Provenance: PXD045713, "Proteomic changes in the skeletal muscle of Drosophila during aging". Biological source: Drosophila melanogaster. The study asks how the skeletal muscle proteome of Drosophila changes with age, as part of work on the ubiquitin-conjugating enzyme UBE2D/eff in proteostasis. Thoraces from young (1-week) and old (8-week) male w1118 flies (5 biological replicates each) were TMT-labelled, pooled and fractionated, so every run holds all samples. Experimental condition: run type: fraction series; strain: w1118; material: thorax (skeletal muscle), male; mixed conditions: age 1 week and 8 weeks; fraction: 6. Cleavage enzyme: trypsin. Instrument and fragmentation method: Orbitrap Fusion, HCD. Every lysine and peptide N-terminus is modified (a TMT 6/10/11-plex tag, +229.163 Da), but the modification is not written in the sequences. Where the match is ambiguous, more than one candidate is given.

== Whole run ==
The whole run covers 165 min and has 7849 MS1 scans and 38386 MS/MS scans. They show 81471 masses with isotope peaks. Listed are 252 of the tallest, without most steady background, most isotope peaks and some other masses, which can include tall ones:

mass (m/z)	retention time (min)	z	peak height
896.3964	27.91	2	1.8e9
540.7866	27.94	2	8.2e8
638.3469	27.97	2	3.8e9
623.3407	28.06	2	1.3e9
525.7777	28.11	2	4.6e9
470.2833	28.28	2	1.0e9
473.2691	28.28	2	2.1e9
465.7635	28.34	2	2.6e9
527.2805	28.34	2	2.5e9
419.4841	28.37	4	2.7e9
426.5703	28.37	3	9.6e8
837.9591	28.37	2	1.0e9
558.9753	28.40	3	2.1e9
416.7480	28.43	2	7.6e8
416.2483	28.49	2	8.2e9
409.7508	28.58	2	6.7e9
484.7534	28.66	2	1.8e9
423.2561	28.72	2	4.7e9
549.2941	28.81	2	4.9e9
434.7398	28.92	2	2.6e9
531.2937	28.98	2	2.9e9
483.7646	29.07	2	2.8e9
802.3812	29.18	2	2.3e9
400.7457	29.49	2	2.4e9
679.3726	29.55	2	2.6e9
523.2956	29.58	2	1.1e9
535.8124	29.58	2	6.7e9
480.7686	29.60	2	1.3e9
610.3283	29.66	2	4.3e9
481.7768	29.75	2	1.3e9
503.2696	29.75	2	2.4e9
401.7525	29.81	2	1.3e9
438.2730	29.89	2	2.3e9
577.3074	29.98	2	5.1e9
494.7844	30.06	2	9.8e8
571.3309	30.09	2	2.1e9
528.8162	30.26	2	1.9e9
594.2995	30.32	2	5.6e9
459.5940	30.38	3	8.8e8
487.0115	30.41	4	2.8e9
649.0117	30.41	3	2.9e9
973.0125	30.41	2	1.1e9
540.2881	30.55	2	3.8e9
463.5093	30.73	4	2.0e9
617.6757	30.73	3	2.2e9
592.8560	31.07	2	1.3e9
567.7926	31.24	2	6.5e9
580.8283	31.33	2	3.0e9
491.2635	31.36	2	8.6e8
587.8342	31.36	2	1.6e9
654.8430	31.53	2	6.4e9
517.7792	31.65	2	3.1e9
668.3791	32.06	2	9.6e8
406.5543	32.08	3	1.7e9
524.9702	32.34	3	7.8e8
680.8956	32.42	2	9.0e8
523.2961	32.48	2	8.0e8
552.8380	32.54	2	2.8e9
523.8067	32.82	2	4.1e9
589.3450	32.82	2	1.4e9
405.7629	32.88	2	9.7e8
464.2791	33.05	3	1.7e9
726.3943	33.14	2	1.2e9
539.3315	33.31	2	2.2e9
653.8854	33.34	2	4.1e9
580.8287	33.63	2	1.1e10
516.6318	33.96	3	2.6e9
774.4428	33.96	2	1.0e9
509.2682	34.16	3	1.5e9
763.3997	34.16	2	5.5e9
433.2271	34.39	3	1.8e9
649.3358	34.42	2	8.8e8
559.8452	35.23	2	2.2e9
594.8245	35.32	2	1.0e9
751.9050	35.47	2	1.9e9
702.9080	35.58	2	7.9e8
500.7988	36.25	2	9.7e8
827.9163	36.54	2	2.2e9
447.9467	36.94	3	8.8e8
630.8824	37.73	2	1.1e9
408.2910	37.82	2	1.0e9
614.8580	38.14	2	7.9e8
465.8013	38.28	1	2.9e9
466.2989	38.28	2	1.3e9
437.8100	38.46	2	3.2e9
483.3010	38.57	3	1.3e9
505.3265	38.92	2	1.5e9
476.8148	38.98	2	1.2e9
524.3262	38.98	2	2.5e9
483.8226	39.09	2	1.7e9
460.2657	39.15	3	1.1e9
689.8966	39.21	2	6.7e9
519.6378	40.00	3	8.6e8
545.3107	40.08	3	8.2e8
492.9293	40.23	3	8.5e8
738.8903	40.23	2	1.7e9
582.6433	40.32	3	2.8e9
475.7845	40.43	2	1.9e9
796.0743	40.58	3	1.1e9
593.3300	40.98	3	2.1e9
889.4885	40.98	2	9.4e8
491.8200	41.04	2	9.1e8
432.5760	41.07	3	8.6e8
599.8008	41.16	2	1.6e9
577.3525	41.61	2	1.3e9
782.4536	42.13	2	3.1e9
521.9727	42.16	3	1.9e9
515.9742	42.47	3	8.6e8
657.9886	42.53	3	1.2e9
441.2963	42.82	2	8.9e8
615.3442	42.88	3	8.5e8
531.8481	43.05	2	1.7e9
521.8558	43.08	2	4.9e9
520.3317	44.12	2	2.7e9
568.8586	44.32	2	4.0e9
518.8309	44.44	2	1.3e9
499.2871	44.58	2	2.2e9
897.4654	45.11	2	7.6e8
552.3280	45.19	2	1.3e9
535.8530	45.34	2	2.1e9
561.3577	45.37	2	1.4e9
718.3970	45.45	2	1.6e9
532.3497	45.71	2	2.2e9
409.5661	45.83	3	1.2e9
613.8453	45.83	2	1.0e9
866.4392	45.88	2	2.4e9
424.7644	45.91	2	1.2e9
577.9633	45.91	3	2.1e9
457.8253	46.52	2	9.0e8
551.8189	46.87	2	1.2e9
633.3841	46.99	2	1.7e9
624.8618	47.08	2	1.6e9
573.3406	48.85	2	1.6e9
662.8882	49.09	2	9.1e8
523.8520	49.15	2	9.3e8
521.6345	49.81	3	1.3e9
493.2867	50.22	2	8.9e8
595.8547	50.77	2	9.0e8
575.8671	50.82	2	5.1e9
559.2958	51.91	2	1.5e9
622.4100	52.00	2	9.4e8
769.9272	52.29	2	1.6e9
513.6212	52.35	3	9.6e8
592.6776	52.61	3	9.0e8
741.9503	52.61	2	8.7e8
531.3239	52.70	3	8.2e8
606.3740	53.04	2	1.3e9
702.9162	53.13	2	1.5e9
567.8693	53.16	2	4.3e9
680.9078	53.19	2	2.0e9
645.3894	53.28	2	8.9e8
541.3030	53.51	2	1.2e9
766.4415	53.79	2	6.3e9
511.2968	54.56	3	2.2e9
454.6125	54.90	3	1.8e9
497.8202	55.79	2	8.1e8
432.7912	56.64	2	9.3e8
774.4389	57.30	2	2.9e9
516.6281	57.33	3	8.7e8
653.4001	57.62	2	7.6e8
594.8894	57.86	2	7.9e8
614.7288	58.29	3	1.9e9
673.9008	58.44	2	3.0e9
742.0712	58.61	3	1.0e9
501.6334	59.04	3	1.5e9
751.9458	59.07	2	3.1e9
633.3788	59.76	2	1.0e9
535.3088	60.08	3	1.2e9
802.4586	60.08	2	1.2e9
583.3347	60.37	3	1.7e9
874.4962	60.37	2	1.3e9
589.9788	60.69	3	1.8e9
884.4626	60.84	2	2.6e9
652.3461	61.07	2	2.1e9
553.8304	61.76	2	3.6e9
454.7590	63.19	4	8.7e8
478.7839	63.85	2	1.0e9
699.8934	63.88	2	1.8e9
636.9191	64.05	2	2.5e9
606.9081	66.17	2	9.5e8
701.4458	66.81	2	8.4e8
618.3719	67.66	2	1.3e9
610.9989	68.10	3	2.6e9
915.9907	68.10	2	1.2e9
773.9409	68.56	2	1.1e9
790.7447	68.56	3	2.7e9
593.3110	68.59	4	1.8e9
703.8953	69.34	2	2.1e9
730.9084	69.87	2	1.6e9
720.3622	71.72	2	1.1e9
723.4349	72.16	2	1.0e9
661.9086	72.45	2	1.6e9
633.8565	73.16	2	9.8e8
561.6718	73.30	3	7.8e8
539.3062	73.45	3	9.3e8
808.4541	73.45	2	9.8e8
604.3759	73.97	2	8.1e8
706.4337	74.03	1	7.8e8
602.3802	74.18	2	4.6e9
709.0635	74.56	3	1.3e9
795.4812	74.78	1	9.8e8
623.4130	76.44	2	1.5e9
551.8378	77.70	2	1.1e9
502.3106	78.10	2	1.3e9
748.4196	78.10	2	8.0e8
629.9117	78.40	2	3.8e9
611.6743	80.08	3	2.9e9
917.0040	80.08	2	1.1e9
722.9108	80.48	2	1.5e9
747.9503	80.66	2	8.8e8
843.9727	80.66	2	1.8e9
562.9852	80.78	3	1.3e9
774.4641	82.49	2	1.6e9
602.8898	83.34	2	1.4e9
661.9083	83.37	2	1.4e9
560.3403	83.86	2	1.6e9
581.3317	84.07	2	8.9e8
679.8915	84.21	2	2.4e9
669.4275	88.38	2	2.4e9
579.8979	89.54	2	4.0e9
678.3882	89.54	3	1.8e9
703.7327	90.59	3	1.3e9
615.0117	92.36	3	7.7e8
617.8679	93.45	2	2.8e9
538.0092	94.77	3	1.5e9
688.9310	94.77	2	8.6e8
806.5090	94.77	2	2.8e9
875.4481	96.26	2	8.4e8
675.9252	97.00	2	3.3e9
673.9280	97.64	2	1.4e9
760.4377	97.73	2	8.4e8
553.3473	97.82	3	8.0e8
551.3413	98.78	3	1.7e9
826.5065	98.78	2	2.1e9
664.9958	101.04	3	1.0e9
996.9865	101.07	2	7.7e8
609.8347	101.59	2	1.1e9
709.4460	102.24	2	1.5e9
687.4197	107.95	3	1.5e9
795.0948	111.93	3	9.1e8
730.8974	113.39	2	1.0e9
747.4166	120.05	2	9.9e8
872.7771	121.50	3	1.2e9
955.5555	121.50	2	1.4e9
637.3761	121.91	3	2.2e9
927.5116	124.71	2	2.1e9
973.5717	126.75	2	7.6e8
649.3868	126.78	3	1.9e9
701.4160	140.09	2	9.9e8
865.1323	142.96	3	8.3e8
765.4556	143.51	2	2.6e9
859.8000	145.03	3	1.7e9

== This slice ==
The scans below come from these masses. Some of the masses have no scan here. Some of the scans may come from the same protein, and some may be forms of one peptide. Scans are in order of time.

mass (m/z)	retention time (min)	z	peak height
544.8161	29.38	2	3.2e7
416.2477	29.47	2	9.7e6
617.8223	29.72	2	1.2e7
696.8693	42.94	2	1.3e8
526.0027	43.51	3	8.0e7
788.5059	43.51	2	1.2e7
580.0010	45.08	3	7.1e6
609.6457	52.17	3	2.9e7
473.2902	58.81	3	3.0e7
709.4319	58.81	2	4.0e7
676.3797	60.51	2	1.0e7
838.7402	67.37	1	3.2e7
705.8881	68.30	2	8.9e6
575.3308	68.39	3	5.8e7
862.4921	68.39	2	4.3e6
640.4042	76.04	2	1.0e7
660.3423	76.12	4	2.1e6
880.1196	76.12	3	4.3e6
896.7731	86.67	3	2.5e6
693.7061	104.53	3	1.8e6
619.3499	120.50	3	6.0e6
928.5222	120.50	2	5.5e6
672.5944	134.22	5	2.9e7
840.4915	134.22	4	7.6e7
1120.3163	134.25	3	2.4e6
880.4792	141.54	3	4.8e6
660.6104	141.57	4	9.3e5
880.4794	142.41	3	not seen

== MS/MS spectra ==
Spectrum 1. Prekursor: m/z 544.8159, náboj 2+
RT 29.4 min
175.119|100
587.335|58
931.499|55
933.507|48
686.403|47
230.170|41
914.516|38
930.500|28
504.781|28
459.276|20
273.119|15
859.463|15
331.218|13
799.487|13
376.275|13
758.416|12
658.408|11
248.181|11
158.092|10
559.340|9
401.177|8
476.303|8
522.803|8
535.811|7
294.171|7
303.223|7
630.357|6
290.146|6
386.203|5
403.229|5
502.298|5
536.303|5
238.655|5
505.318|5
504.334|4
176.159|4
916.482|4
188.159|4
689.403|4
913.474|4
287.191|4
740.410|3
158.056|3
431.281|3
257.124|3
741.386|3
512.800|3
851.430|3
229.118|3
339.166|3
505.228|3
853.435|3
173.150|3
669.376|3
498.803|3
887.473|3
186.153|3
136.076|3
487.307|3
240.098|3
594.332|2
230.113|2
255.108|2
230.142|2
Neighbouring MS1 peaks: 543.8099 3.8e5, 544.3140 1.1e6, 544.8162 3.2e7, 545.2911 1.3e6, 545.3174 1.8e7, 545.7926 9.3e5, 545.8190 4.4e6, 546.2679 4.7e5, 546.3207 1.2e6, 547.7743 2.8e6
Match: TQQVIDR [0.99]
From: DDRGK domain-containing protein 1 (Ddrgk1, Q9VDD1)
Peak labels: 158.092 [y1-NH3] | 175.119 [y1] | 229.118 [internal ID] | 230.170 [cleaved tag] | 257.124 [internal QQ] | 273.119 [y2-NH3] | 290.146 [y2] | 303.223 [a1] | 331.218 [b1] | 386.203 [y3-NH3] | 403.229 [y3] | 431.281 [a2] | 459.276 [b2] | 502.298 [y4] | 535.811 [p-H2O²⁺] | 536.303 [p-NH3²⁺] | 559.340 [a3] | 587.335 [b3] | 630.357 [y5] | 658.408 [a4] | 669.376 [b4-NH3] | 686.403 [b4] | 740.410 [y6-H2O] | 741.386 [y6-NH3] | 758.416 [y6] | 799.487 [b5] | 914.516 [b6]

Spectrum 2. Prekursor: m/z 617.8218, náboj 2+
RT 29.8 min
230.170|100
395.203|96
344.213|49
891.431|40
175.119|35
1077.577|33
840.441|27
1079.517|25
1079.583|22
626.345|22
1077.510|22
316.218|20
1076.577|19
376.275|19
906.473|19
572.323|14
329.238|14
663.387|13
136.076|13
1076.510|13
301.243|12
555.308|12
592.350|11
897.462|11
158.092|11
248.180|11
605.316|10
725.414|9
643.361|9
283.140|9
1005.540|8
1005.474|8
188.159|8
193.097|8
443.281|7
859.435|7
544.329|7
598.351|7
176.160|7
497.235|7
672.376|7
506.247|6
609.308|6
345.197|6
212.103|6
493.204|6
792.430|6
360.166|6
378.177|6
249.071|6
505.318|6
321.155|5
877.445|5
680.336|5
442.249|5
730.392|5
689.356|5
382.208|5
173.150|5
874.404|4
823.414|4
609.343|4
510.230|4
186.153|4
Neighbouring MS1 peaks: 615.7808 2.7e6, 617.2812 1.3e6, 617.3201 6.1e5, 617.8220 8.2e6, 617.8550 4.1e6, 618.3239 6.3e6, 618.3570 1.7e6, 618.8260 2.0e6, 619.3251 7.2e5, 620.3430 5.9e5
Match: NPNAVDGYR [0.99]
From: Uncharacterized protein, isoform B (CT39634, Q7KUK9)
Peak labels: 136.076 [immonium Y] | 158.092 [y1-NH3] | 175.119 [y1] | 212.103 [internal PN] | 230.170 [cleaved tag] | 283.140 [internal PNA] | 316.218 [a1] | 321.155 [y2-NH3] | 344.213 [b1] | 378.177 [y3-NH3] | 382.208 [internal PNAV] | 395.203 [y3] | 493.204 [y4-NH3] | 497.235 [internal PNAVD] | 510.230 [y4] | 555.308 [b3] | 598.351 [a4] | 626.345 [b4] | 680.336 [y6] | 725.414 [b5] | 823.414 [b6-NH3] | 840.441 [b6] | 874.404 [y8-NH3] | 891.431 [y8] | 897.462 [b7]

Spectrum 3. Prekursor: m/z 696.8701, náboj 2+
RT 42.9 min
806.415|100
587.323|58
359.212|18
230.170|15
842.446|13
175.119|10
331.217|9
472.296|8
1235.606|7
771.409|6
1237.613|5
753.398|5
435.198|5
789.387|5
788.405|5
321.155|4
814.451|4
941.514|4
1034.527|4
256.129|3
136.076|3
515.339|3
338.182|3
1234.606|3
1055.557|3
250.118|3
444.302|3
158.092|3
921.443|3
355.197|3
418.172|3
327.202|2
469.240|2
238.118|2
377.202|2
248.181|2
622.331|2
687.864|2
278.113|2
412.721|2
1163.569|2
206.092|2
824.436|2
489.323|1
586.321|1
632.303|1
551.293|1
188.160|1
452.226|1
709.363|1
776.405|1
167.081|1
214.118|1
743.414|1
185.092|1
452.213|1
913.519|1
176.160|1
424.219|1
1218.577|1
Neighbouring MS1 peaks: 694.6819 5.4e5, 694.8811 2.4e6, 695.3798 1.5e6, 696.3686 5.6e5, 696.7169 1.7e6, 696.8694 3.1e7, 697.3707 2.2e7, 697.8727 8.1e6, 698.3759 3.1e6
Match: ELDPSAVNYR [0.99]
From: Protein yellow (yellow-c, Q9VJQ3)
Peak labels: 136.076 [immonium Y] | 158.092 [y1-NH3] | 167.081 [internal PS-H2O] | 175.119 [y1] | 185.092 [internal PS] | 214.118 [internal VN] | 230.170 [cleaved tag] | 238.118 [internal PSA-H2O] | 250.118 [internal NY-CO] | 256.129 [internal PSA] | 278.113 [internal NY] | 321.155 [y2-NH3] | 331.217 [a1] | 338.182 [y2] | 355.197 [internal PSAV] | 359.212 [b1] | 435.198 [y3-NH3] | 444.302 [a2] | 452.226 [y3] | 469.240 [internal PSAVN] | 472.296 [b2] | 551.293 [y4] | 587.323 [b3] | 622.331 [y5] | 632.303 [internal PSAVNY] | 687.864 [p-H2O²⁺] | 709.363 [y6] | 743.414 [a5] | 753.398 [b5-H2O] | 771.409 [b5] | 788.405 [y7-H2O] | 789.387 [y7-NH3] | 806.415 [y7] | 814.451 [a6] | 824.436 [b6-H2O] | 842.446 [b6] | 913.519 [a7] | 921.443 [y8] | 941.514 [b7] | 1034.527 [y9] | 1055.557 [b8]

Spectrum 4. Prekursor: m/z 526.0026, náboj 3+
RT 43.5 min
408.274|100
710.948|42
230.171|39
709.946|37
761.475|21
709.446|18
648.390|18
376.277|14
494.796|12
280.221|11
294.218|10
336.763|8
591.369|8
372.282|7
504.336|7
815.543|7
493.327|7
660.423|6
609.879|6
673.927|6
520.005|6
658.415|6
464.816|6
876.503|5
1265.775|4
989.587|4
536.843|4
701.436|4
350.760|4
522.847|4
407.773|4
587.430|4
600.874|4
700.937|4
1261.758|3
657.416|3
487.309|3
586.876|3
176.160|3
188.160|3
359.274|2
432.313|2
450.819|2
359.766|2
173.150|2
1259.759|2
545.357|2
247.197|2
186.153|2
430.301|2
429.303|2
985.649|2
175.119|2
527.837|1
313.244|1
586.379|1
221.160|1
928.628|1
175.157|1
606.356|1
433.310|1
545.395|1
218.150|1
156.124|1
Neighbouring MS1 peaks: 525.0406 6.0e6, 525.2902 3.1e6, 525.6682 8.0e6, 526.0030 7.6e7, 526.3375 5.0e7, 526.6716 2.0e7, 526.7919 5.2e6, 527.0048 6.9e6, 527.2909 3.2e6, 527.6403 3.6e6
Match: KLDLGSQK [0.90]
From: LD11952p (CG7675-RB, D0IQ98)
Peak labels: 230.171 [cleaved tag] | 294.218 [b1²⁺] | 350.760 [b2²⁺] | 376.277 [y1] | 408.274 [b3²⁺] | 464.816 [b4²⁺] | 487.309 [y2-NH3] | 493.327 [b5²⁺] | 504.336 [y2] | 520.005 [p-H2O³⁺] | 527.837 [b6-H2O²⁺] | 536.843 [b6²⁺] | 587.430 [b1] | 591.369 [y3] | 600.874 [b7²⁺] | 648.390 [y4] | 761.475 [y5] | 815.543 [b3] | 876.503 [y6] | 928.628 [b4] | 985.649 [b5] | 989.587 [y7]

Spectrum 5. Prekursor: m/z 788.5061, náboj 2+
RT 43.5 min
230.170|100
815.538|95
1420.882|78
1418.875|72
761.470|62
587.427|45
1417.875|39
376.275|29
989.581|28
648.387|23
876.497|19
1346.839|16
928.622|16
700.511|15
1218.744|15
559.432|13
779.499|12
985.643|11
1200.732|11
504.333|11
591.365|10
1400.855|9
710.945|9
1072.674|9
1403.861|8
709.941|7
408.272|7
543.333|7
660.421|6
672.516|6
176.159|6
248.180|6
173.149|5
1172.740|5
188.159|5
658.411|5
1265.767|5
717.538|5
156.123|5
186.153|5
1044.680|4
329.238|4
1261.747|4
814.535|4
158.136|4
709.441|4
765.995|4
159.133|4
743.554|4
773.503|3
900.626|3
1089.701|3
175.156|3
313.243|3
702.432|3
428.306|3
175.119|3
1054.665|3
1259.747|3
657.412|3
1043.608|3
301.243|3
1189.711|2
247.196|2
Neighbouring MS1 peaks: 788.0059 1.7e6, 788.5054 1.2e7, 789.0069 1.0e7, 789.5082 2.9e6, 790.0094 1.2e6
The same neutral mass as scan 4, in a different charge state and at about the same time. Shared peaks include that scan's b5, y1, y2, y3, y4, y5, y6 and y7.
Match: KLDLGSQK [0.99]
From: LD11952p (CG7675-RB, D0IQ98)
Peak labels: 230.170 [cleaved tag] | 376.275 [y1] | 504.333 [y2] | 559.432 [a1] | 587.427 [b1] | 591.365 [y3] | 648.387 [y4] | 672.516 [a2] | 700.511 [b2] | 761.470 [y5] | 779.499 [p-H2O²⁺] | 815.538 [b3] | 876.497 [y6] | 900.626 [a4] | 928.622 [b4] | 985.643 [b5] | 989.581 [y7] | 1044.680 [a6] | 1054.665 [b6-H2O] | 1072.674 [b6] | 1172.740 [a7] | 1200.732 [b7]

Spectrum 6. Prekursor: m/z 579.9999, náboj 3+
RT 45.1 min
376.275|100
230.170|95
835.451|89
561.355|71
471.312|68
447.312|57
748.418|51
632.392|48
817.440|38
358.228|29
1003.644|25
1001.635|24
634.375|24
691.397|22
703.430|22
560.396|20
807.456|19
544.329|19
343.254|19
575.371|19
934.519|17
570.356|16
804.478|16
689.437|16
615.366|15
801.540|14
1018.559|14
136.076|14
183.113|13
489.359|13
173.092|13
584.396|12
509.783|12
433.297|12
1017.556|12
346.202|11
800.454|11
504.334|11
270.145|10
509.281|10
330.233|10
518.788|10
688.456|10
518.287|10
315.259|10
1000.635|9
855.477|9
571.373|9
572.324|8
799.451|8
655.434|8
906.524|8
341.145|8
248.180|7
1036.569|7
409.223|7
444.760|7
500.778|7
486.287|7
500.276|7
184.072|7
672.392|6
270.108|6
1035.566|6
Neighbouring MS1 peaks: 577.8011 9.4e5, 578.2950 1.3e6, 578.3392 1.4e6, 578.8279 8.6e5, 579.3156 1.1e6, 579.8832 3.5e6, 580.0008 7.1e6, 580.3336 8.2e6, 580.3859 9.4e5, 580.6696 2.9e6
Match: IQYGGSVTAANAK [0.99]
From: Triosephosphate isomerase (Tpi, P29613)
Peak labels: 136.076 [immonium Y] | 173.092 [internal TA] | 230.170 [cleaved tag] | 315.259 [a1] | 343.254 [b1] | 376.275 [y1] | 447.312 [y2] | 471.312 [b2] | 544.329 [y3-NH3] | 561.355 [y3] | 615.366 [y4-NH3] | 632.392 [y4] | 634.375 [b3] | 691.397 [b4] | 703.430 [y5] | 748.418 [b5] | 804.478 [y6] | 807.456 [a6] | 817.440 [b6-H2O] | 835.451 [b6] | 906.524 [a7] | 934.519 [b7] | 1017.556 [b8-H2O] | 1018.559 [b8-H2O 13C] | 1035.566 [b8] | 1036.569 [b8 13C]

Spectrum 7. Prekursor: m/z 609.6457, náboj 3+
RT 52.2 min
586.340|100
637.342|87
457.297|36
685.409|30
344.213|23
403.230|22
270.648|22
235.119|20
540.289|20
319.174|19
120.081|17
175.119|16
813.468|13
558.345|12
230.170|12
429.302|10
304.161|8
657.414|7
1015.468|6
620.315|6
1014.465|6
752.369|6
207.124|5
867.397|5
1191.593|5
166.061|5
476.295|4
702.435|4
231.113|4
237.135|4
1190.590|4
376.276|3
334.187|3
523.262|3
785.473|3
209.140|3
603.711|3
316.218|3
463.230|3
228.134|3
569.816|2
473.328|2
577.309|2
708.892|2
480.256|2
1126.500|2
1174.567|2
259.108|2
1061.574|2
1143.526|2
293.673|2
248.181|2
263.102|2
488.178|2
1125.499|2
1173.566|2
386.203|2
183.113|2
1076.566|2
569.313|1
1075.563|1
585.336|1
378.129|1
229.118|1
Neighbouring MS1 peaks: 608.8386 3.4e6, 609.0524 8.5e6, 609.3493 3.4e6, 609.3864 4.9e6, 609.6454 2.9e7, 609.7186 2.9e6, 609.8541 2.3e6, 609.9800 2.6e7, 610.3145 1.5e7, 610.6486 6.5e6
Match: NLEVQFDDPHVER [0.99]
From: Microsomal glutathione S-transferase 1 (CG5579, X2JF29)
Peak labels: 120.081 [immonium F] | 175.119 [y1] | 207.124 [internal PH-CO] | 209.140 [internal HV-CO] | 228.134 [internal VQ] | 229.118 [internal EV] | 230.170 [cleaved tag] | 235.119 [internal PH] | 237.135 [internal HV] | 263.102 [internal FD] | 270.648 [y4²⁺] | 304.161 [y2] | 316.218 [a1] | 319.174 [y5²⁺] | 334.187 [internal PHV] | 344.213 [b1] | 378.129 [internal FDD] | 386.203 [y3-NH3] | 403.230 [y3] | 429.302 [a2] | 457.297 [b2] | 463.230 [internal PHVE] | 523.262 [y4-NH3] | 540.289 [y4] | 558.345 [a3] | 569.313 [b3-NH3] | 586.340 [b3] | 620.315 [y5-NH3] | 637.342 [y5] | 657.414 [a4] | 685.409 [b4] | 752.369 [y6] | 785.473 [a5] | 813.468 [b5] | 867.397 [y7] | 1014.465 [y8] | 1015.468 [y8 13C] | 1075.563 [b7] | 1076.566 [b7 13C] | 1125.499 [y9-NH3] | 1126.500 [y9-NH3 13C] | 1173.566 [b8-NH3] | 1174.567 [b8-NH3 13C] | 1190.590 [b8] | 1191.593 [b8 13C]

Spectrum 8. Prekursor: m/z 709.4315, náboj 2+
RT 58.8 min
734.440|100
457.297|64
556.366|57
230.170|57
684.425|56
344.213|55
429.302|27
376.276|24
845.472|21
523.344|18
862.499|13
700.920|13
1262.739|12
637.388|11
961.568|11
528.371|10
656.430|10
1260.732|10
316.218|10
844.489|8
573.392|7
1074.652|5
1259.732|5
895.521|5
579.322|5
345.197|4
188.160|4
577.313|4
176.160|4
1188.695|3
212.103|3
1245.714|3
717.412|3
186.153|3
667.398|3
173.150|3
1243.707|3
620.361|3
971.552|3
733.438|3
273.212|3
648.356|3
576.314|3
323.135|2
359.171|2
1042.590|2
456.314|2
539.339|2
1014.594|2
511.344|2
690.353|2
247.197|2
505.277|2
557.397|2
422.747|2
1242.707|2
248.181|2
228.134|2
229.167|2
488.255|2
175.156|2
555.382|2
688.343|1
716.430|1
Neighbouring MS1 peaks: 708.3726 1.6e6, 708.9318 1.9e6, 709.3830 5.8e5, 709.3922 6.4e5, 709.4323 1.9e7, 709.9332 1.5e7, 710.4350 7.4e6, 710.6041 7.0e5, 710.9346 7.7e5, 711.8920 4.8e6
Match: NLVQPNFK [0.99]
From: Babos, isoform A (babos, Q9W258)
Peak labels: 212.103 [internal PN] | 228.134 [internal VQ] | 230.170 [cleaved tag] | 316.218 [a1] | 344.213 [b1] | 359.171 [internal PNF] | 376.276 [y1] | 429.302 [a2] | 457.297 [b2] | 523.344 [y2] | 528.371 [a3] | 539.339 [b3-NH3] | 556.366 [b3] | 620.361 [y3-NH3] | 637.388 [y3] | 656.430 [a4] | 667.398 [b4-NH3] | 684.425 [b4] | 700.920 [p-NH3²⁺] | 716.430 [y4-H2O] | 717.412 [y4-NH3] | 734.440 [y4] | 845.472 [y5-NH3] | 862.499 [y5] | 895.521 [b6] | 961.568 [y6] | 1014.594 [a7] | 1042.590 [b7] | 1074.652 [y7]

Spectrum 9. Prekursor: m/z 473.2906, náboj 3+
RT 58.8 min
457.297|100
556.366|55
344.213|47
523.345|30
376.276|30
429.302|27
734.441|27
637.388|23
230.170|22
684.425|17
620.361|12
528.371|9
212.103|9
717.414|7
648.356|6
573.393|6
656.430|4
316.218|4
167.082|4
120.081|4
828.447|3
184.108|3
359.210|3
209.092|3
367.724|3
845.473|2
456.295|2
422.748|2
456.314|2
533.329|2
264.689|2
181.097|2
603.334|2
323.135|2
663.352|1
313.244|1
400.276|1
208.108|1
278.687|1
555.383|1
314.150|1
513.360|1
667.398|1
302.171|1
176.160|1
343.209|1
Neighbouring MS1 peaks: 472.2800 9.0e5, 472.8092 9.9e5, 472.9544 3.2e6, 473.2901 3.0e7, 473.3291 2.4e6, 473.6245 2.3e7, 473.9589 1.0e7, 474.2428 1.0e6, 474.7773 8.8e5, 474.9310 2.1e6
Same neutral mass as scan 8, in a different charge state and at about the same time. Recurring here: scan 8's b1, b2, b3, b4, y1, y2, y3 and y4.
Match: NLVQPNFK [0.99]
From: Babos, isoform A (babos, Q9W258)
Peak labels: 120.081 [immonium F] | 184.108 [internal PN-CO] | 212.103 [internal PN] | 230.170 [cleaved tag] | 316.218 [a1] | 344.213 [b1] | 359.210 [y4-NH3²⁺] | 367.724 [y4²⁺] | 376.276 [y1] | 429.302 [a2] | 457.297 [b2] | 523.345 [y2] | 528.371 [a3] | 556.366 [b3] | 620.361 [y3-NH3] | 637.388 [y3] | 656.430 [a4] | 667.398 [b4-NH3] | 684.425 [b4] | 717.414 [y4-NH3] | 734.441 [y4] | 845.473 [y5-NH3]

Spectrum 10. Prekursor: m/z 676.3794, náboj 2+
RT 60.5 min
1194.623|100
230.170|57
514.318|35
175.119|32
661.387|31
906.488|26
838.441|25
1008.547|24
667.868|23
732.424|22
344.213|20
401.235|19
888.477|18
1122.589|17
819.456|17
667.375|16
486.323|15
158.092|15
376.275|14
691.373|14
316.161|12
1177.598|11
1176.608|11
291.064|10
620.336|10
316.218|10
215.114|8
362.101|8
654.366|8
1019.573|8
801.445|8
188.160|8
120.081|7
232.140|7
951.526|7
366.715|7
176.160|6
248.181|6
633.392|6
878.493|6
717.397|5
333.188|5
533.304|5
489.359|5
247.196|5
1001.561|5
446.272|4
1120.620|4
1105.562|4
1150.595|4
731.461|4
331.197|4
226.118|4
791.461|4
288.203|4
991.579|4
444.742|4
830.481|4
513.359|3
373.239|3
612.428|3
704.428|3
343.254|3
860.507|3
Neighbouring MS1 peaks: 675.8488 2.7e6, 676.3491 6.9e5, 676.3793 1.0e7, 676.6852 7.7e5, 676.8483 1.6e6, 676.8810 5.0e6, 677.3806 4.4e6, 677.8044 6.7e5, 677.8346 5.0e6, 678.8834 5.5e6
Match: NGLFASSLTGR [0.99]
From: Lectin30A (lectin-30A, Q6GV01)
Peak labels: 120.081 [immonium F] | 158.092 [y1-NH3] | 175.119 [y1] | 215.114 [y2-NH3] | 230.170 [cleaved tag] | 232.140 [y2] | 316.161 [y3-NH3] | 316.218 [a1] | 333.188 [y3] | 344.213 [b1] | 373.239 [a2] | 401.235 [b2] | 446.272 [y4] | 486.323 [a3] | 514.318 [b3] | 533.304 [y5] | 620.336 [y6] | 633.392 [a4] | 661.387 [b4] | 667.375 [p-H2O²⁺] | 667.868 [p-NH3²⁺] | 691.373 [y7] | 704.428 [a5] | 732.424 [b5] | 791.461 [a6] | 801.445 [b6-H2O] | 819.456 [b6] | 838.441 [y8] | 878.493 [a7] | 888.477 [b7-H2O] | 906.488 [b7] | 951.526 [y9] | 991.579 [a8] | 1001.561 [b8-H2O] | 1008.547 [y10] | 1019.573 [b8] | 1120.620 [b9]

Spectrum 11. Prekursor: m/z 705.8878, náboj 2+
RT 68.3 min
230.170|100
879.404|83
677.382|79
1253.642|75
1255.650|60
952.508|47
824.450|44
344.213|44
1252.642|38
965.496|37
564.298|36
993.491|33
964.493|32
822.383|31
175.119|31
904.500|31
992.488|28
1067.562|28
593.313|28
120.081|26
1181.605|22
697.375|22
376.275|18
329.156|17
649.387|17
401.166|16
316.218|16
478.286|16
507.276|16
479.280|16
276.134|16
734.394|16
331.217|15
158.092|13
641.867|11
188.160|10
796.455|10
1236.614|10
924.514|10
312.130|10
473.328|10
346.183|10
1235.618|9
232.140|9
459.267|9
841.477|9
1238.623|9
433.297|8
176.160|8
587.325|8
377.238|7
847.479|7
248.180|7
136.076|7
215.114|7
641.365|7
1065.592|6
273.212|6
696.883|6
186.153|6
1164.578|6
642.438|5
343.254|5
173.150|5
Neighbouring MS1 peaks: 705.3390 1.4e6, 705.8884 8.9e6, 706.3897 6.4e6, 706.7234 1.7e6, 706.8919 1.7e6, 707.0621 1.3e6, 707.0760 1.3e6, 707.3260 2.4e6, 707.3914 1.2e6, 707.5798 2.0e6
Match: NYGLFQINGR [0.99]
From: lysozyme (Dmel\CG16756, Q9W4C2)
Peak labels: 120.081 [immonium F] | 136.076 [immonium Y] | 158.092 [y1-NH3] | 175.119 [y1] | 215.114 [y2-NH3] | 230.170 [cleaved tag] | 232.140 [y2] | 316.218 [a1] | 329.156 [y3-NH3] | 344.213 [b1] | 346.183 [y3] | 459.267 [y4] | 479.280 [a2] | 507.276 [b2] | 564.298 [b3] | 587.325 [y5] | 649.387 [a4] | 677.382 [b4] | 696.883 [p-H2O²⁺] | 697.375 [p-NH3²⁺] | 734.394 [y6] | 796.455 [a5] | 824.450 [b5] | 847.479 [y7] | 904.500 [y8] | 924.514 [a6] | 952.508 [b6] | 1065.592 [b7] | 1067.562 [y9]

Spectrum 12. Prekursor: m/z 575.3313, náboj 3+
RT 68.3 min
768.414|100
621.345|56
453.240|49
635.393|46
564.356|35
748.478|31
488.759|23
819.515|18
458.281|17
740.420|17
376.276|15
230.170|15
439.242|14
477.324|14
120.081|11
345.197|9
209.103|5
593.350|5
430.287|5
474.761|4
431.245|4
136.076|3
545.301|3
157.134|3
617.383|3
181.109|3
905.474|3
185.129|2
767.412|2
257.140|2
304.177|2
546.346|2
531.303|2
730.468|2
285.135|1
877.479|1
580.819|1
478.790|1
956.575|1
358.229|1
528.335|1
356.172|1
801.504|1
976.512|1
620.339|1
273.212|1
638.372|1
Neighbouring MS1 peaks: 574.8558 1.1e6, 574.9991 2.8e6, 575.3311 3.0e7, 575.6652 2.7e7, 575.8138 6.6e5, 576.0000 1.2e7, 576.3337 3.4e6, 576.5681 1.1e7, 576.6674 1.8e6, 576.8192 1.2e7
Match: DIYFHALASTK [0.99]
From: Protein yellow (yellow-c, Q9VJQ3)
Peak labels: 120.081 [immonium F] | 136.076 [immonium Y] | 157.134 [internal AL-CO] | 181.109 [internal HA-CO] | 185.129 [internal AL] | 209.103 [internal HA] | 230.170 [cleaved tag] | 257.140 [internal FH-CO] | 285.135 [internal FH] | 345.197 [b1] | 356.172 [internal FHA] | 376.276 [y1] | 430.287 [a2] | 453.240 [b5²⁺] | 458.281 [b2] | 477.324 [y2] | 478.790 [y7²⁺] | 488.759 [b6²⁺] | 545.301 [b7²⁺] | 546.346 [y3-H2O] | 564.356 [y3] | 580.819 [b8²⁺] | 593.350 [a3] | 617.383 [y4-H2O] | 621.345 [b3] | 635.393 [y4] | 730.468 [y5-H2O] | 740.420 [a4] | 748.478 [y5] | 768.414 [b4] | 801.504 [y6-H2O] | 819.515 [y6] | 877.479 [a5] | 905.474 [b5] | 956.575 [y7] | 976.512 [b6]

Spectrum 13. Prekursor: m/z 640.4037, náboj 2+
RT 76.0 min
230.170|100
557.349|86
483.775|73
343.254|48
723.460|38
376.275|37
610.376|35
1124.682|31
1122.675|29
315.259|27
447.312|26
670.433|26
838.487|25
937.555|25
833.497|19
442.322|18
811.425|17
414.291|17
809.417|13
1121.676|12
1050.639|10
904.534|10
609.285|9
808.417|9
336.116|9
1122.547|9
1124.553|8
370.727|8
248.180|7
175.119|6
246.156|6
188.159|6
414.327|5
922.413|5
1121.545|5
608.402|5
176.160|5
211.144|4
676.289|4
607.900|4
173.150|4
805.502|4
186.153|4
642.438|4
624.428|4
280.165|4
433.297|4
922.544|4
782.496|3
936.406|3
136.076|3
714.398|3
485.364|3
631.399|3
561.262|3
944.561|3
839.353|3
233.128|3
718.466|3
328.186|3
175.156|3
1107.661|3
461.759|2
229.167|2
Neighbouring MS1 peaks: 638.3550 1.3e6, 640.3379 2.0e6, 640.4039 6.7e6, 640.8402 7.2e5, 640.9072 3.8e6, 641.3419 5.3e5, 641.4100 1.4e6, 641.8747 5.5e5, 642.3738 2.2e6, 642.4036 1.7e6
Match: LVDIYAK [0.99]
From: LD22662p (SNF4Agamma, Q9VDD2)
Peak labels: 136.076 [immonium Y] | 230.170 [cleaved tag] | 315.259 [a1] | 328.186 [internal VDI] | 343.254 [b1] | 376.275 [y1] | 414.327 [a2] | 442.322 [b2] | 447.312 [y2] | 557.349 [b3] | 610.376 [y3] | 631.399 [p-H2O²⁺] | 642.438 [a4] | 670.433 [b4] | 723.460 [y4] | 805.502 [a5] | 833.497 [b5] | 838.487 [y5] | 904.534 [b6] | 937.555 [y6]

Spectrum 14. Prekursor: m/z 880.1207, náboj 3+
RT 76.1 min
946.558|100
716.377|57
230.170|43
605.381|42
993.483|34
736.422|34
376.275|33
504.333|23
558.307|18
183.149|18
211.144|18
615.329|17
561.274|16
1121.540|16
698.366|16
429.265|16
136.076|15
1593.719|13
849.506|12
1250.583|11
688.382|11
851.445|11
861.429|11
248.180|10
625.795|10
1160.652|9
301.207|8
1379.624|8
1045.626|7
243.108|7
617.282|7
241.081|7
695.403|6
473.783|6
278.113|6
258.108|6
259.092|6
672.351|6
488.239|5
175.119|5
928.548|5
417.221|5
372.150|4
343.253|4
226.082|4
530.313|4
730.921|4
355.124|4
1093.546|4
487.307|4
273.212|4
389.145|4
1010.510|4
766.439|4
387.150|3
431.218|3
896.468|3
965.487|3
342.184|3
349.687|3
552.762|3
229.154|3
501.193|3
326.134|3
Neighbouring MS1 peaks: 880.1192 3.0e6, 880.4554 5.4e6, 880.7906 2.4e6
Match: AQEGTYNQEEVDVPLMTQK [0.99]
From: Guanine nucleotide exchange factor MSS4 homolog (strat, Q9VLP3)
Peak labels: 136.076 [immonium Y] | 183.149 [internal PL-CO] | 211.144 [internal PL] | 230.170 [cleaved tag] | 241.081 [internal EE-H2O] | 243.108 [internal NQ] | 258.108 [internal QE] | 259.092 [internal EE] | 273.212 [a1] | 278.113 [internal YN] | 301.207 [b1] | 342.184 [internal PLM] | 372.150 [internal NQE] | 376.275 [y1] | 387.150 [internal QEE] | 429.265 [b2] | 473.783 [y6²⁺] | 487.307 [y2-NH3] | 501.193 [internal NQEE] | 504.333 [y2] | 530.313 [a3] | 558.307 [b3] | 605.381 [y3] | 615.329 [b4] | 688.382 [a5] | 698.366 [b5-H2O] | 716.377 [b5] | 736.422 [y4] | 849.506 [y5] | 861.429 [b6-H2O] | 928.548 [y6-H2O] | 946.558 [y6] | 965.487 [a7] | 993.483 [b7] | 1045.626 [y7] | 1093.546 [a8] | 1121.540 [b8] | 1160.652 [y8] | 1250.583 [b9] | 1379.624 [b10] | 1593.719 [b12]

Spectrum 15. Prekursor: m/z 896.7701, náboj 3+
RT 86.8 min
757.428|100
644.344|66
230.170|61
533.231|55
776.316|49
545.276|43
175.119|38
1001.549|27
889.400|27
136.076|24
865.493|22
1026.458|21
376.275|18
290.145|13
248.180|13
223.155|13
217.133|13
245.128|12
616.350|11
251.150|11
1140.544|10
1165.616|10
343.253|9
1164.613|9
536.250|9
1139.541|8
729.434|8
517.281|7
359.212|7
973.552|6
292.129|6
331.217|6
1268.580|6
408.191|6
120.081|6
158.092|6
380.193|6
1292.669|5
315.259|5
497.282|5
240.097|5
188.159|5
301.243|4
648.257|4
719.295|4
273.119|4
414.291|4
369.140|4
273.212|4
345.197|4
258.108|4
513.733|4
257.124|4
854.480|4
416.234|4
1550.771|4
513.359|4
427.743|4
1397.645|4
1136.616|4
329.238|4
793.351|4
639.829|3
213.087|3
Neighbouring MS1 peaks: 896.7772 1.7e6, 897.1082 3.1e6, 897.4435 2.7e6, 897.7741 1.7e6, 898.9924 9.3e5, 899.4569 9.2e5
Match: EGEVLPFYQQELHIGADGGEDR [0.90]
From: Inwardly rectifying potassium channel 1, isoform F (Irk1, A0A0B4KH86)
Peak labels: 120.081 [immonium F] | 136.076 [immonium Y] | 158.092 [y1-NH3] | 175.119 [y1] | 217.133 [internal PF-CO] | 223.155 [internal LH-CO] | 230.170 [cleaved tag] | 240.097 [internal QE-H2O] | 245.128 [internal PF] | 251.150 [internal LH] | 257.124 [internal QQ] | 258.108 [internal QE] | 273.119 [y2-NH3] | 290.145 [y2] | 292.129 [internal YQ] | 331.217 [a1] | 359.212 [b1] | 380.193 [internal ELH] | 408.191 [internal PFY] | 416.234 [b2] | 513.733 [y10²⁺] | 517.281 [a3] | 533.231 [y5] | 536.250 [internal PFYQ] | 545.276 [b3] | 616.350 [a4] | 644.344 [b4] | 648.257 [y6] | 719.295 [y7] | 729.434 [a5] | 757.428 [b5] | 776.316 [y8] | 793.351 [internal PFYQQE] | 854.480 [b6] | 889.400 [y9] | 973.552 [a7] | 1001.549 [b7] | 1026.458 [y10] | 1136.616 [a8] | 1139.541 [y11] | 1140.544 [y11 13C] | 1164.613 [b8] | 1165.616 [b8 13C] | 1268.580 [y12] | 1292.669 [b9]

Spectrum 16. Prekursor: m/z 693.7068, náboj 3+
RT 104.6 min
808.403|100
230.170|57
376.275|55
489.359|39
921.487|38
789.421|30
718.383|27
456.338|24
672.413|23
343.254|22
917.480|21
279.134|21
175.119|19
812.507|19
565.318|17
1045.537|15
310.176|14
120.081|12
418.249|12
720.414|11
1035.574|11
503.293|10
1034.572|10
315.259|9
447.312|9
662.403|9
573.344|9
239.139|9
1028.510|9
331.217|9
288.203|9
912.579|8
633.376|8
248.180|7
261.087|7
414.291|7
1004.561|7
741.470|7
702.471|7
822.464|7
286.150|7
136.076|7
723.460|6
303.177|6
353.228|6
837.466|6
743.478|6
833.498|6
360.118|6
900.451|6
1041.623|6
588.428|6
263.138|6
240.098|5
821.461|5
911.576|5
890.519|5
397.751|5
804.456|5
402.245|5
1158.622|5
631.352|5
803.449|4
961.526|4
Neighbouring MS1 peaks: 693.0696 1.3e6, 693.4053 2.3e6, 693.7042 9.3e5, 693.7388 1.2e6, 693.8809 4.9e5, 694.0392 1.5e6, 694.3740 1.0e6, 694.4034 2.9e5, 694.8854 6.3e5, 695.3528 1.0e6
Match: TSFQDLLQQASQTVQR [0.99]
From: Transcription factor (stwl, Q24156)
Peak labels: 120.081 [immonium F] | 175.119 [y1] | 230.170 [cleaved tag] | 286.150 [y2-NH3] | 303.177 [y2] | 331.217 [b1] | 402.245 [y3] | 418.249 [b2] | 503.293 [y4] | 565.318 [b3] | 631.352 [y5] | 718.383 [y6] | 789.421 [y7] | 808.403 [b5] | 900.451 [y8-NH3] | 917.480 [y8] | 921.487 [b6] | 1028.510 [y9-NH3] | 1034.572 [b7] | 1035.574 [b7 13C] | 1045.537 [y9] | 1158.622 [y10]
Likely also present: IIPTSAVETSM(ox)NVIK [z=3] - 376.275 [y1] | 456.338 [b2] | 489.359 [y2] | 588.428 [y3] | 702.471 [y4] | 741.470 [b5] | 812.507 [b6] | 911.576 [b7]

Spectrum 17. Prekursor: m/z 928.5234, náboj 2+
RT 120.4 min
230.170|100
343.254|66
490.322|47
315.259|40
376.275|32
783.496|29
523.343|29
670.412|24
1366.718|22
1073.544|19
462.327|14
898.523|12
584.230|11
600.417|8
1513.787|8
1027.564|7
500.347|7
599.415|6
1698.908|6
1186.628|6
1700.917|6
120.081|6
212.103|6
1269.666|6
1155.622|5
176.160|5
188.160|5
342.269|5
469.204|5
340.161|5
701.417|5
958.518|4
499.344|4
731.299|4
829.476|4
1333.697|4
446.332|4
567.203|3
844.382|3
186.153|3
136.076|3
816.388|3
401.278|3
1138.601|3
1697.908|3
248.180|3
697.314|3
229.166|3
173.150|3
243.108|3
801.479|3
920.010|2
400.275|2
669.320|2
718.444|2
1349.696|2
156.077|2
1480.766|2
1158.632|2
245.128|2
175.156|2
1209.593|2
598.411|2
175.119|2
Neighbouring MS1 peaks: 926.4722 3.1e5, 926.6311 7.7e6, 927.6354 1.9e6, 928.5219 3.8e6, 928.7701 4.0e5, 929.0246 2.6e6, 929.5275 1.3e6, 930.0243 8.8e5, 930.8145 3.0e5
Match: IFPNQEDLFFK [0.99]
From: Microsomal glutathione S-transferase 1 (CG5579, X2JF29)
Peak labels: 120.081 [immonium F] | 212.103 [internal PN] | 230.170 [cleaved tag] | 243.108 [internal NQ] | 245.128 [internal FP] | 315.259 [a1] | 340.161 [internal PNQ] | 343.254 [b1] | 376.275 [y1] | 462.327 [a2] | 469.204 [internal PNQE] | 490.322 [b2] | 523.343 [y2] | 584.230 [internal PNQED] | 670.412 [y3] | 697.314 [internal PNQEDL] | 701.417 [b4] | 783.496 [y4] | 801.479 [a5] | 829.476 [b5] | 898.523 [y5] | 920.010 [p-NH3²⁺] | 958.518 [b6] | 1027.564 [y6] | 1073.544 [b7] | 1138.601 [y7-NH3] | 1155.622 [y7] | 1158.632 [a8] | 1186.628 [b8] | 1269.666 [y8] | 1333.697 [b9] | 1349.696 [y9-NH3] | 1366.718 [y9] | 1480.766 [b10] | 1513.787 [y10]

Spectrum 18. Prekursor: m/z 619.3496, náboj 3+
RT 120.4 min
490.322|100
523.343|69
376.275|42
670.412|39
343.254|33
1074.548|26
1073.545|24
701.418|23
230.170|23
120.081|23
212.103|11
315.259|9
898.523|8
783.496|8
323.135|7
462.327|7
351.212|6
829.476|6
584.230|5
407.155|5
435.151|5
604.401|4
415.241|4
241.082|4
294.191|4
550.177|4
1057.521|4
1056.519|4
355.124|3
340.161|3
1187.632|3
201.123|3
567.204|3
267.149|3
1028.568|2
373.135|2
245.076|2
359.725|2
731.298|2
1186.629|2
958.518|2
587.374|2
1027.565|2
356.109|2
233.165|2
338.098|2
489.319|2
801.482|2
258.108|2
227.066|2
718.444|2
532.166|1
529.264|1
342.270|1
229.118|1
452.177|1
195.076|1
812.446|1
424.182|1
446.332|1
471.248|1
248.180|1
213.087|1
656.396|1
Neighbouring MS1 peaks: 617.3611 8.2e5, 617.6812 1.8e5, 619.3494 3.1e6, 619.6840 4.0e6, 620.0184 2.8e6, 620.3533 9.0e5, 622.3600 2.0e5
Same neutral mass as scan 17, in a different charge state and at about the same time. Recurring here: scan 17's b7, b8, y1, y2, y3, y4, y5 and y6.
Match: IFPNQEDLFFK [0.99]
From: Microsomal glutathione S-transferase 1 (CG5579, X2JF29)
Peak labels: 120.081 [immonium F] | 201.123 [internal DL-CO] | 212.103 [internal PN] | 227.066 [internal ED-H2O] | 229.118 [internal DL] | 230.170 [cleaved tag] | 245.076 [internal ED] | 258.108 [internal QE] | 315.259 [a1] | 340.161 [internal PNQ] | 343.254 [b1] | 355.124 [internal QED-H2O] | 373.135 [internal QED] | 376.275 [y1] | 462.327 [a2] | 490.322 [b2] | 523.343 [y2] | 584.230 [internal PNQED] | 587.374 [b3] | 670.412 [y3] | 701.418 [b4] | 783.496 [y4] | 801.482 [a5] | 812.446 [b5-NH3] | 829.476 [b5] | 898.523 [y5] | 958.518 [b6] | 1027.565 [y6] | 1028.568 [y6 13C] | 1056.519 [b7-NH3] | 1057.521 [b7-NH3 13C] | 1073.545 [b7] | 1074.548 [b7 13C] | 1186.629 [b8] | 1187.632 [b8 13C]

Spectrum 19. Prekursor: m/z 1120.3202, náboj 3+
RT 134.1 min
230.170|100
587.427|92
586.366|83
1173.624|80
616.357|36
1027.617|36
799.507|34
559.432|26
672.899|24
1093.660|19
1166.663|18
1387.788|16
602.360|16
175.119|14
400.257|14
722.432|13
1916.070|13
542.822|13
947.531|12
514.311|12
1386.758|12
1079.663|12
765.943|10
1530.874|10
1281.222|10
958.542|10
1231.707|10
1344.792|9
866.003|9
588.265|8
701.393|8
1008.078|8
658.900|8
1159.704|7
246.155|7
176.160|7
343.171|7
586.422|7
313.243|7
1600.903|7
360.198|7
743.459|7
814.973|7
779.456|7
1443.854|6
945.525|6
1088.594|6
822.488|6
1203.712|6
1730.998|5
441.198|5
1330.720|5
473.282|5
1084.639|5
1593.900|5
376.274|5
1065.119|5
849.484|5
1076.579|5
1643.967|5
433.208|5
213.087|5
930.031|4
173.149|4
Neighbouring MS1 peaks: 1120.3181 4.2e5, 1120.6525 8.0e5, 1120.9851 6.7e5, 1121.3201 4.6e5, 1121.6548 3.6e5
Match: KPDIDGFLVGGASLKPEFVDIINAR [0.99]
From: Triosephosphate isomerase (Tpi, P29613)
Peak labels: 175.119 [y1] | 213.087 [internal PD] | 230.170 [cleaved tag] | 246.155 [y2] | 343.171 [y3-NH3] | 360.198 [y3] | 400.257 [b3²⁺] | 433.208 [internal IDGF] | 441.198 [internal PDID] | 473.282 [y4] | 514.311 [b5²⁺] | 542.822 [b6²⁺] | 559.432 [a1] | 586.366 [y5] | 587.427 [b1] | 588.265 [internal PEFVD] | 616.357 [b7²⁺] | 672.899 [b8²⁺] | 701.393 [y6] | 722.432 [b9²⁺] | 765.943 [y11²⁺] | 779.456 [b11²⁺] | 799.507 [b3] | 814.973 [b12²⁺] | 822.488 [y12²⁺] | 849.484 [b13-H2O²⁺] | 866.003 [y13²⁺] | 930.031 [y15²⁺] | 947.531 [y8] | 958.542 [y16²⁺] | 1008.078 [y17²⁺] | 1027.617 [b5] | 1076.579 [y9] | 1084.639 [b6] | 1093.660 [b15²⁺] | 1166.663 [y20²⁺] | 1173.624 [y10] | 1203.712 [a7] | 1231.707 [b7] | 1344.792 [b8] | 1386.758 [y24²⁺] | 1443.854 [b9] | 1530.874 [y11] | 1643.967 [y12] | 1730.998 [y13] | 1916.070 [y16]

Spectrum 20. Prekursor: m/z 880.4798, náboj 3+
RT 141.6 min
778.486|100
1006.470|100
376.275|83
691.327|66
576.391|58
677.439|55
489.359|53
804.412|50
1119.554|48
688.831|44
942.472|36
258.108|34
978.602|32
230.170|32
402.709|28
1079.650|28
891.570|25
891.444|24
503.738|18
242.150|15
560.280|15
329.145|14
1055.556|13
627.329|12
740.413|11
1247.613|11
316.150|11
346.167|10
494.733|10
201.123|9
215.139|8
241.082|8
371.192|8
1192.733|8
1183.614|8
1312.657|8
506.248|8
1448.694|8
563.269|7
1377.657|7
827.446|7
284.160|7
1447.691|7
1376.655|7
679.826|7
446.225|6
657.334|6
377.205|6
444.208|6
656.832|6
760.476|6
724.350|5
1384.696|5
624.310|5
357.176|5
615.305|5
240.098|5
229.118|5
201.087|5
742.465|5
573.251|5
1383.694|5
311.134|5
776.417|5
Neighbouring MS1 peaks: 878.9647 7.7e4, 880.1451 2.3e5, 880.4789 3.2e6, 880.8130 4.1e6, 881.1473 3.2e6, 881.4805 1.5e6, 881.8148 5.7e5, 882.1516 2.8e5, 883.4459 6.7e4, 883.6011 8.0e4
Match: M(ox)EGQLSDLQEALTSITTSLK [0.99]
From: Lectin type C (lectin-28C, Q9VLW1)
Peak labels: 201.087 [internal EA] | 201.123 [internal LS] | 215.139 [internal LT] | 229.118 [internal DL] | 230.170 [cleaved tag] | 240.098 [internal QE-H2O] | 242.150 [internal QL] | 258.108 [internal QE] | 311.134 [internal QEA-H2O] | 316.150 [internal LSD] | 329.145 [internal QEA] | 357.176 [internal DLQ] | 371.192 [internal LQE] | 376.275 [y1] | 377.205 [b1] | 444.208 [internal QLSD] | 489.359 [y2] | 506.248 [b2] | 563.269 [b3] | 576.391 [y3] | 627.329 [b4-CH4SO] | 677.439 [y4] | 691.327 [b4] | 740.413 [b5-CH4SO] | 760.476 [y5-H2O] | 776.417 [a5] | 778.486 [y5] | 804.412 [b5] | 827.446 [b6-CH4SO] | 891.444 [b6] | 891.570 [y6] | 942.472 [b7-CH4SO] | 978.602 [y7] | 1006.470 [b7] | 1055.556 [b8-CH4SO] | 1079.650 [y8] | 1119.554 [b8] | 1183.614 [b9-CH4SO] | 1192.733 [y9] | 1247.613 [b9] | 1312.657 [b10-CH4SO] | 1376.655 [b10] | 1377.657 [b10 13C] | 1383.694 [b11-CH4SO] | 1384.696 [b11-CH4SO 13C] | 1447.691 [b11] | 1448.694 [b11 13C]

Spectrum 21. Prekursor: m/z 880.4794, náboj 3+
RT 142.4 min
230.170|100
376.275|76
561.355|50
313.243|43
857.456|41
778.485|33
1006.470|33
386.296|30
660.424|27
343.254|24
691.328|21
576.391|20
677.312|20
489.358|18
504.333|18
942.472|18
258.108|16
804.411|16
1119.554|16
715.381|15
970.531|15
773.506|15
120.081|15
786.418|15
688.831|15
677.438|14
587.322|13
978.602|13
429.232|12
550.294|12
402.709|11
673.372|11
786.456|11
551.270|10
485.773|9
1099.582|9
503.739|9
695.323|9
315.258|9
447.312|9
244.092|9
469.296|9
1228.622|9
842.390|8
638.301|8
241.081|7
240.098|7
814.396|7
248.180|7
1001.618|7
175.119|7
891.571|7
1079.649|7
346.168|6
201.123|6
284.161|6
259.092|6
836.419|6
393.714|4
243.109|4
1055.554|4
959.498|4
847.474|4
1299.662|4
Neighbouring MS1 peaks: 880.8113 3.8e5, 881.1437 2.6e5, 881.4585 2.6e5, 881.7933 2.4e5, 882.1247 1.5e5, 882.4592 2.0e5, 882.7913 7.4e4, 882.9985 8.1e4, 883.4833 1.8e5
The same precursor as scan 20. The peaks in common include scan 20's y1, y2, y3, y4, y5, y6, y7 and y8.
Match: M(ox)EGQLSDLQEALTSITTSLK [0.99]
From: Lectin type C (lectin-28C, Q9VLW1)
Peak labels: 230.170 [cleaved tag] | 376.275 [y1] | 429.232 [internal LSDL] | 489.358 [y2] | 576.391 [y3] | 677.438 [y4] | 691.328 [b4] | 778.485 [y5] | 804.411 [b5] | 891.571 [y6] | 942.472 [b7-CH4SO] | 978.602 [y7] | 1006.470 [b7] | 1055.554 [b8-CH4SO] | 1079.649 [y8] | 1119.554 [b8]

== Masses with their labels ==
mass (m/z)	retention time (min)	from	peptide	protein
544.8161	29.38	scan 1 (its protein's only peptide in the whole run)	TQQVIDR	Ddrgk1 (rests on one peptide)
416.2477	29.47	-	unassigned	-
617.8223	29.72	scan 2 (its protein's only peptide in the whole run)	NPNAVDGYR	Uncharacterized protein, isoform B (Q7KUK9) (rests on one peptide)
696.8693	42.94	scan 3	ELDPSAVNYR	yellow-c
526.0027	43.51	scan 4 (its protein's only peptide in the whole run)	KLDLGSQK	LD11952p (D0IQ98) (rests on one peptide)
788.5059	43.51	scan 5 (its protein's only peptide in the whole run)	KLDLGSQK	LD11952p (D0IQ98) (rests on one peptide)
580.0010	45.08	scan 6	IQYGGSVTAANAK	Tpi
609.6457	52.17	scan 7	NLEVQFDDPHVER	Microsomal glutathione S-transferase 1 (X2JF29)
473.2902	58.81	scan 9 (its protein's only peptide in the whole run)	NLVQPNFK	babos (rests on one peptide)
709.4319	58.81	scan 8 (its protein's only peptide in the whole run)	NLVQPNFK	babos (rests on one peptide)
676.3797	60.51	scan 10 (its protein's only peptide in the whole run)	NGLFASSLTGR	lectin-30A (rests on one peptide)
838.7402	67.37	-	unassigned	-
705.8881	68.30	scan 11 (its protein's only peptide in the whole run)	NYGLFQINGR	lysozyme (Q9W4C2) (rests on one peptide)
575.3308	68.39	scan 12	DIYFHALASTK	yellow-c
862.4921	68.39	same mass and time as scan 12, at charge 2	DIYFHALASTK	yellow-c
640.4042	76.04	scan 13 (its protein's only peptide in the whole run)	LVDIYAK	SNF4Agamma (rests on one peptide)
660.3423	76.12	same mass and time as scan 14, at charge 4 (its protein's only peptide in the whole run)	AQEGTYNQEEVDVPLMTQK	strat (rests on one peptide)
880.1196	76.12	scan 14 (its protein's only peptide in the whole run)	AQEGTYNQEEVDVPLMTQK	strat (rests on one peptide)
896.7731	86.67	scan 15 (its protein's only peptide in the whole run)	EGEVLPFYQQELHIGADGGEDR	Irk1 (rests on one peptide)
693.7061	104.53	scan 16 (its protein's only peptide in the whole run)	TSFQDLLQQASQTVQR	stwl (rests on one peptide)
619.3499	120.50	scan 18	IFPNQEDLFFK	Microsomal glutathione S-transferase 1 (X2JF29)
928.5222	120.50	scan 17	IFPNQEDLFFK	Microsomal glutathione S-transferase 1 (X2JF29)
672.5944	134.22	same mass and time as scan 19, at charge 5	KPDIDGFLVGGASLKPEFVDIINAR	Tpi
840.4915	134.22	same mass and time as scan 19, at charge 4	KPDIDGFLVGGASLKPEFVDIINAR	Tpi
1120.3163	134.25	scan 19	KPDIDGFLVGGASLKPEFVDIINAR	Tpi
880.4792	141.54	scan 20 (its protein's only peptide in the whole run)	M(ox)EGQLSDLQEALTSITTSLK	lectin-28C (rests on one peptide)
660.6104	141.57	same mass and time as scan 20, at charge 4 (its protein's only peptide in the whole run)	M(ox)EGQLSDLQEALTSITTSLK	lectin-28C (rests on one peptide)
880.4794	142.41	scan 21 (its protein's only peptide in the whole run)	M(ox)EGQLSDLQEALTSITTSLK	lectin-28C (rests on one peptide)

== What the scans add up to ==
- Scans 3 and 12: 2 peptides of Protein yellow (yellow-c, Q9VJQ3). These scans cover residues 292-302 and 412-421 of its 438 residues.
- Scans 6 and 19: 2 peptides of Triosephosphate isomerase (Tpi, P29613). These scans cover residues 205-217 and 222-246 of its 247 residues.
- Scans 7, 17 and 18: 2 peptides of Microsomal glutathione S-transferase 1 (CG5579, X2JF29). These scans cover residues 68-91 of its 177 residues.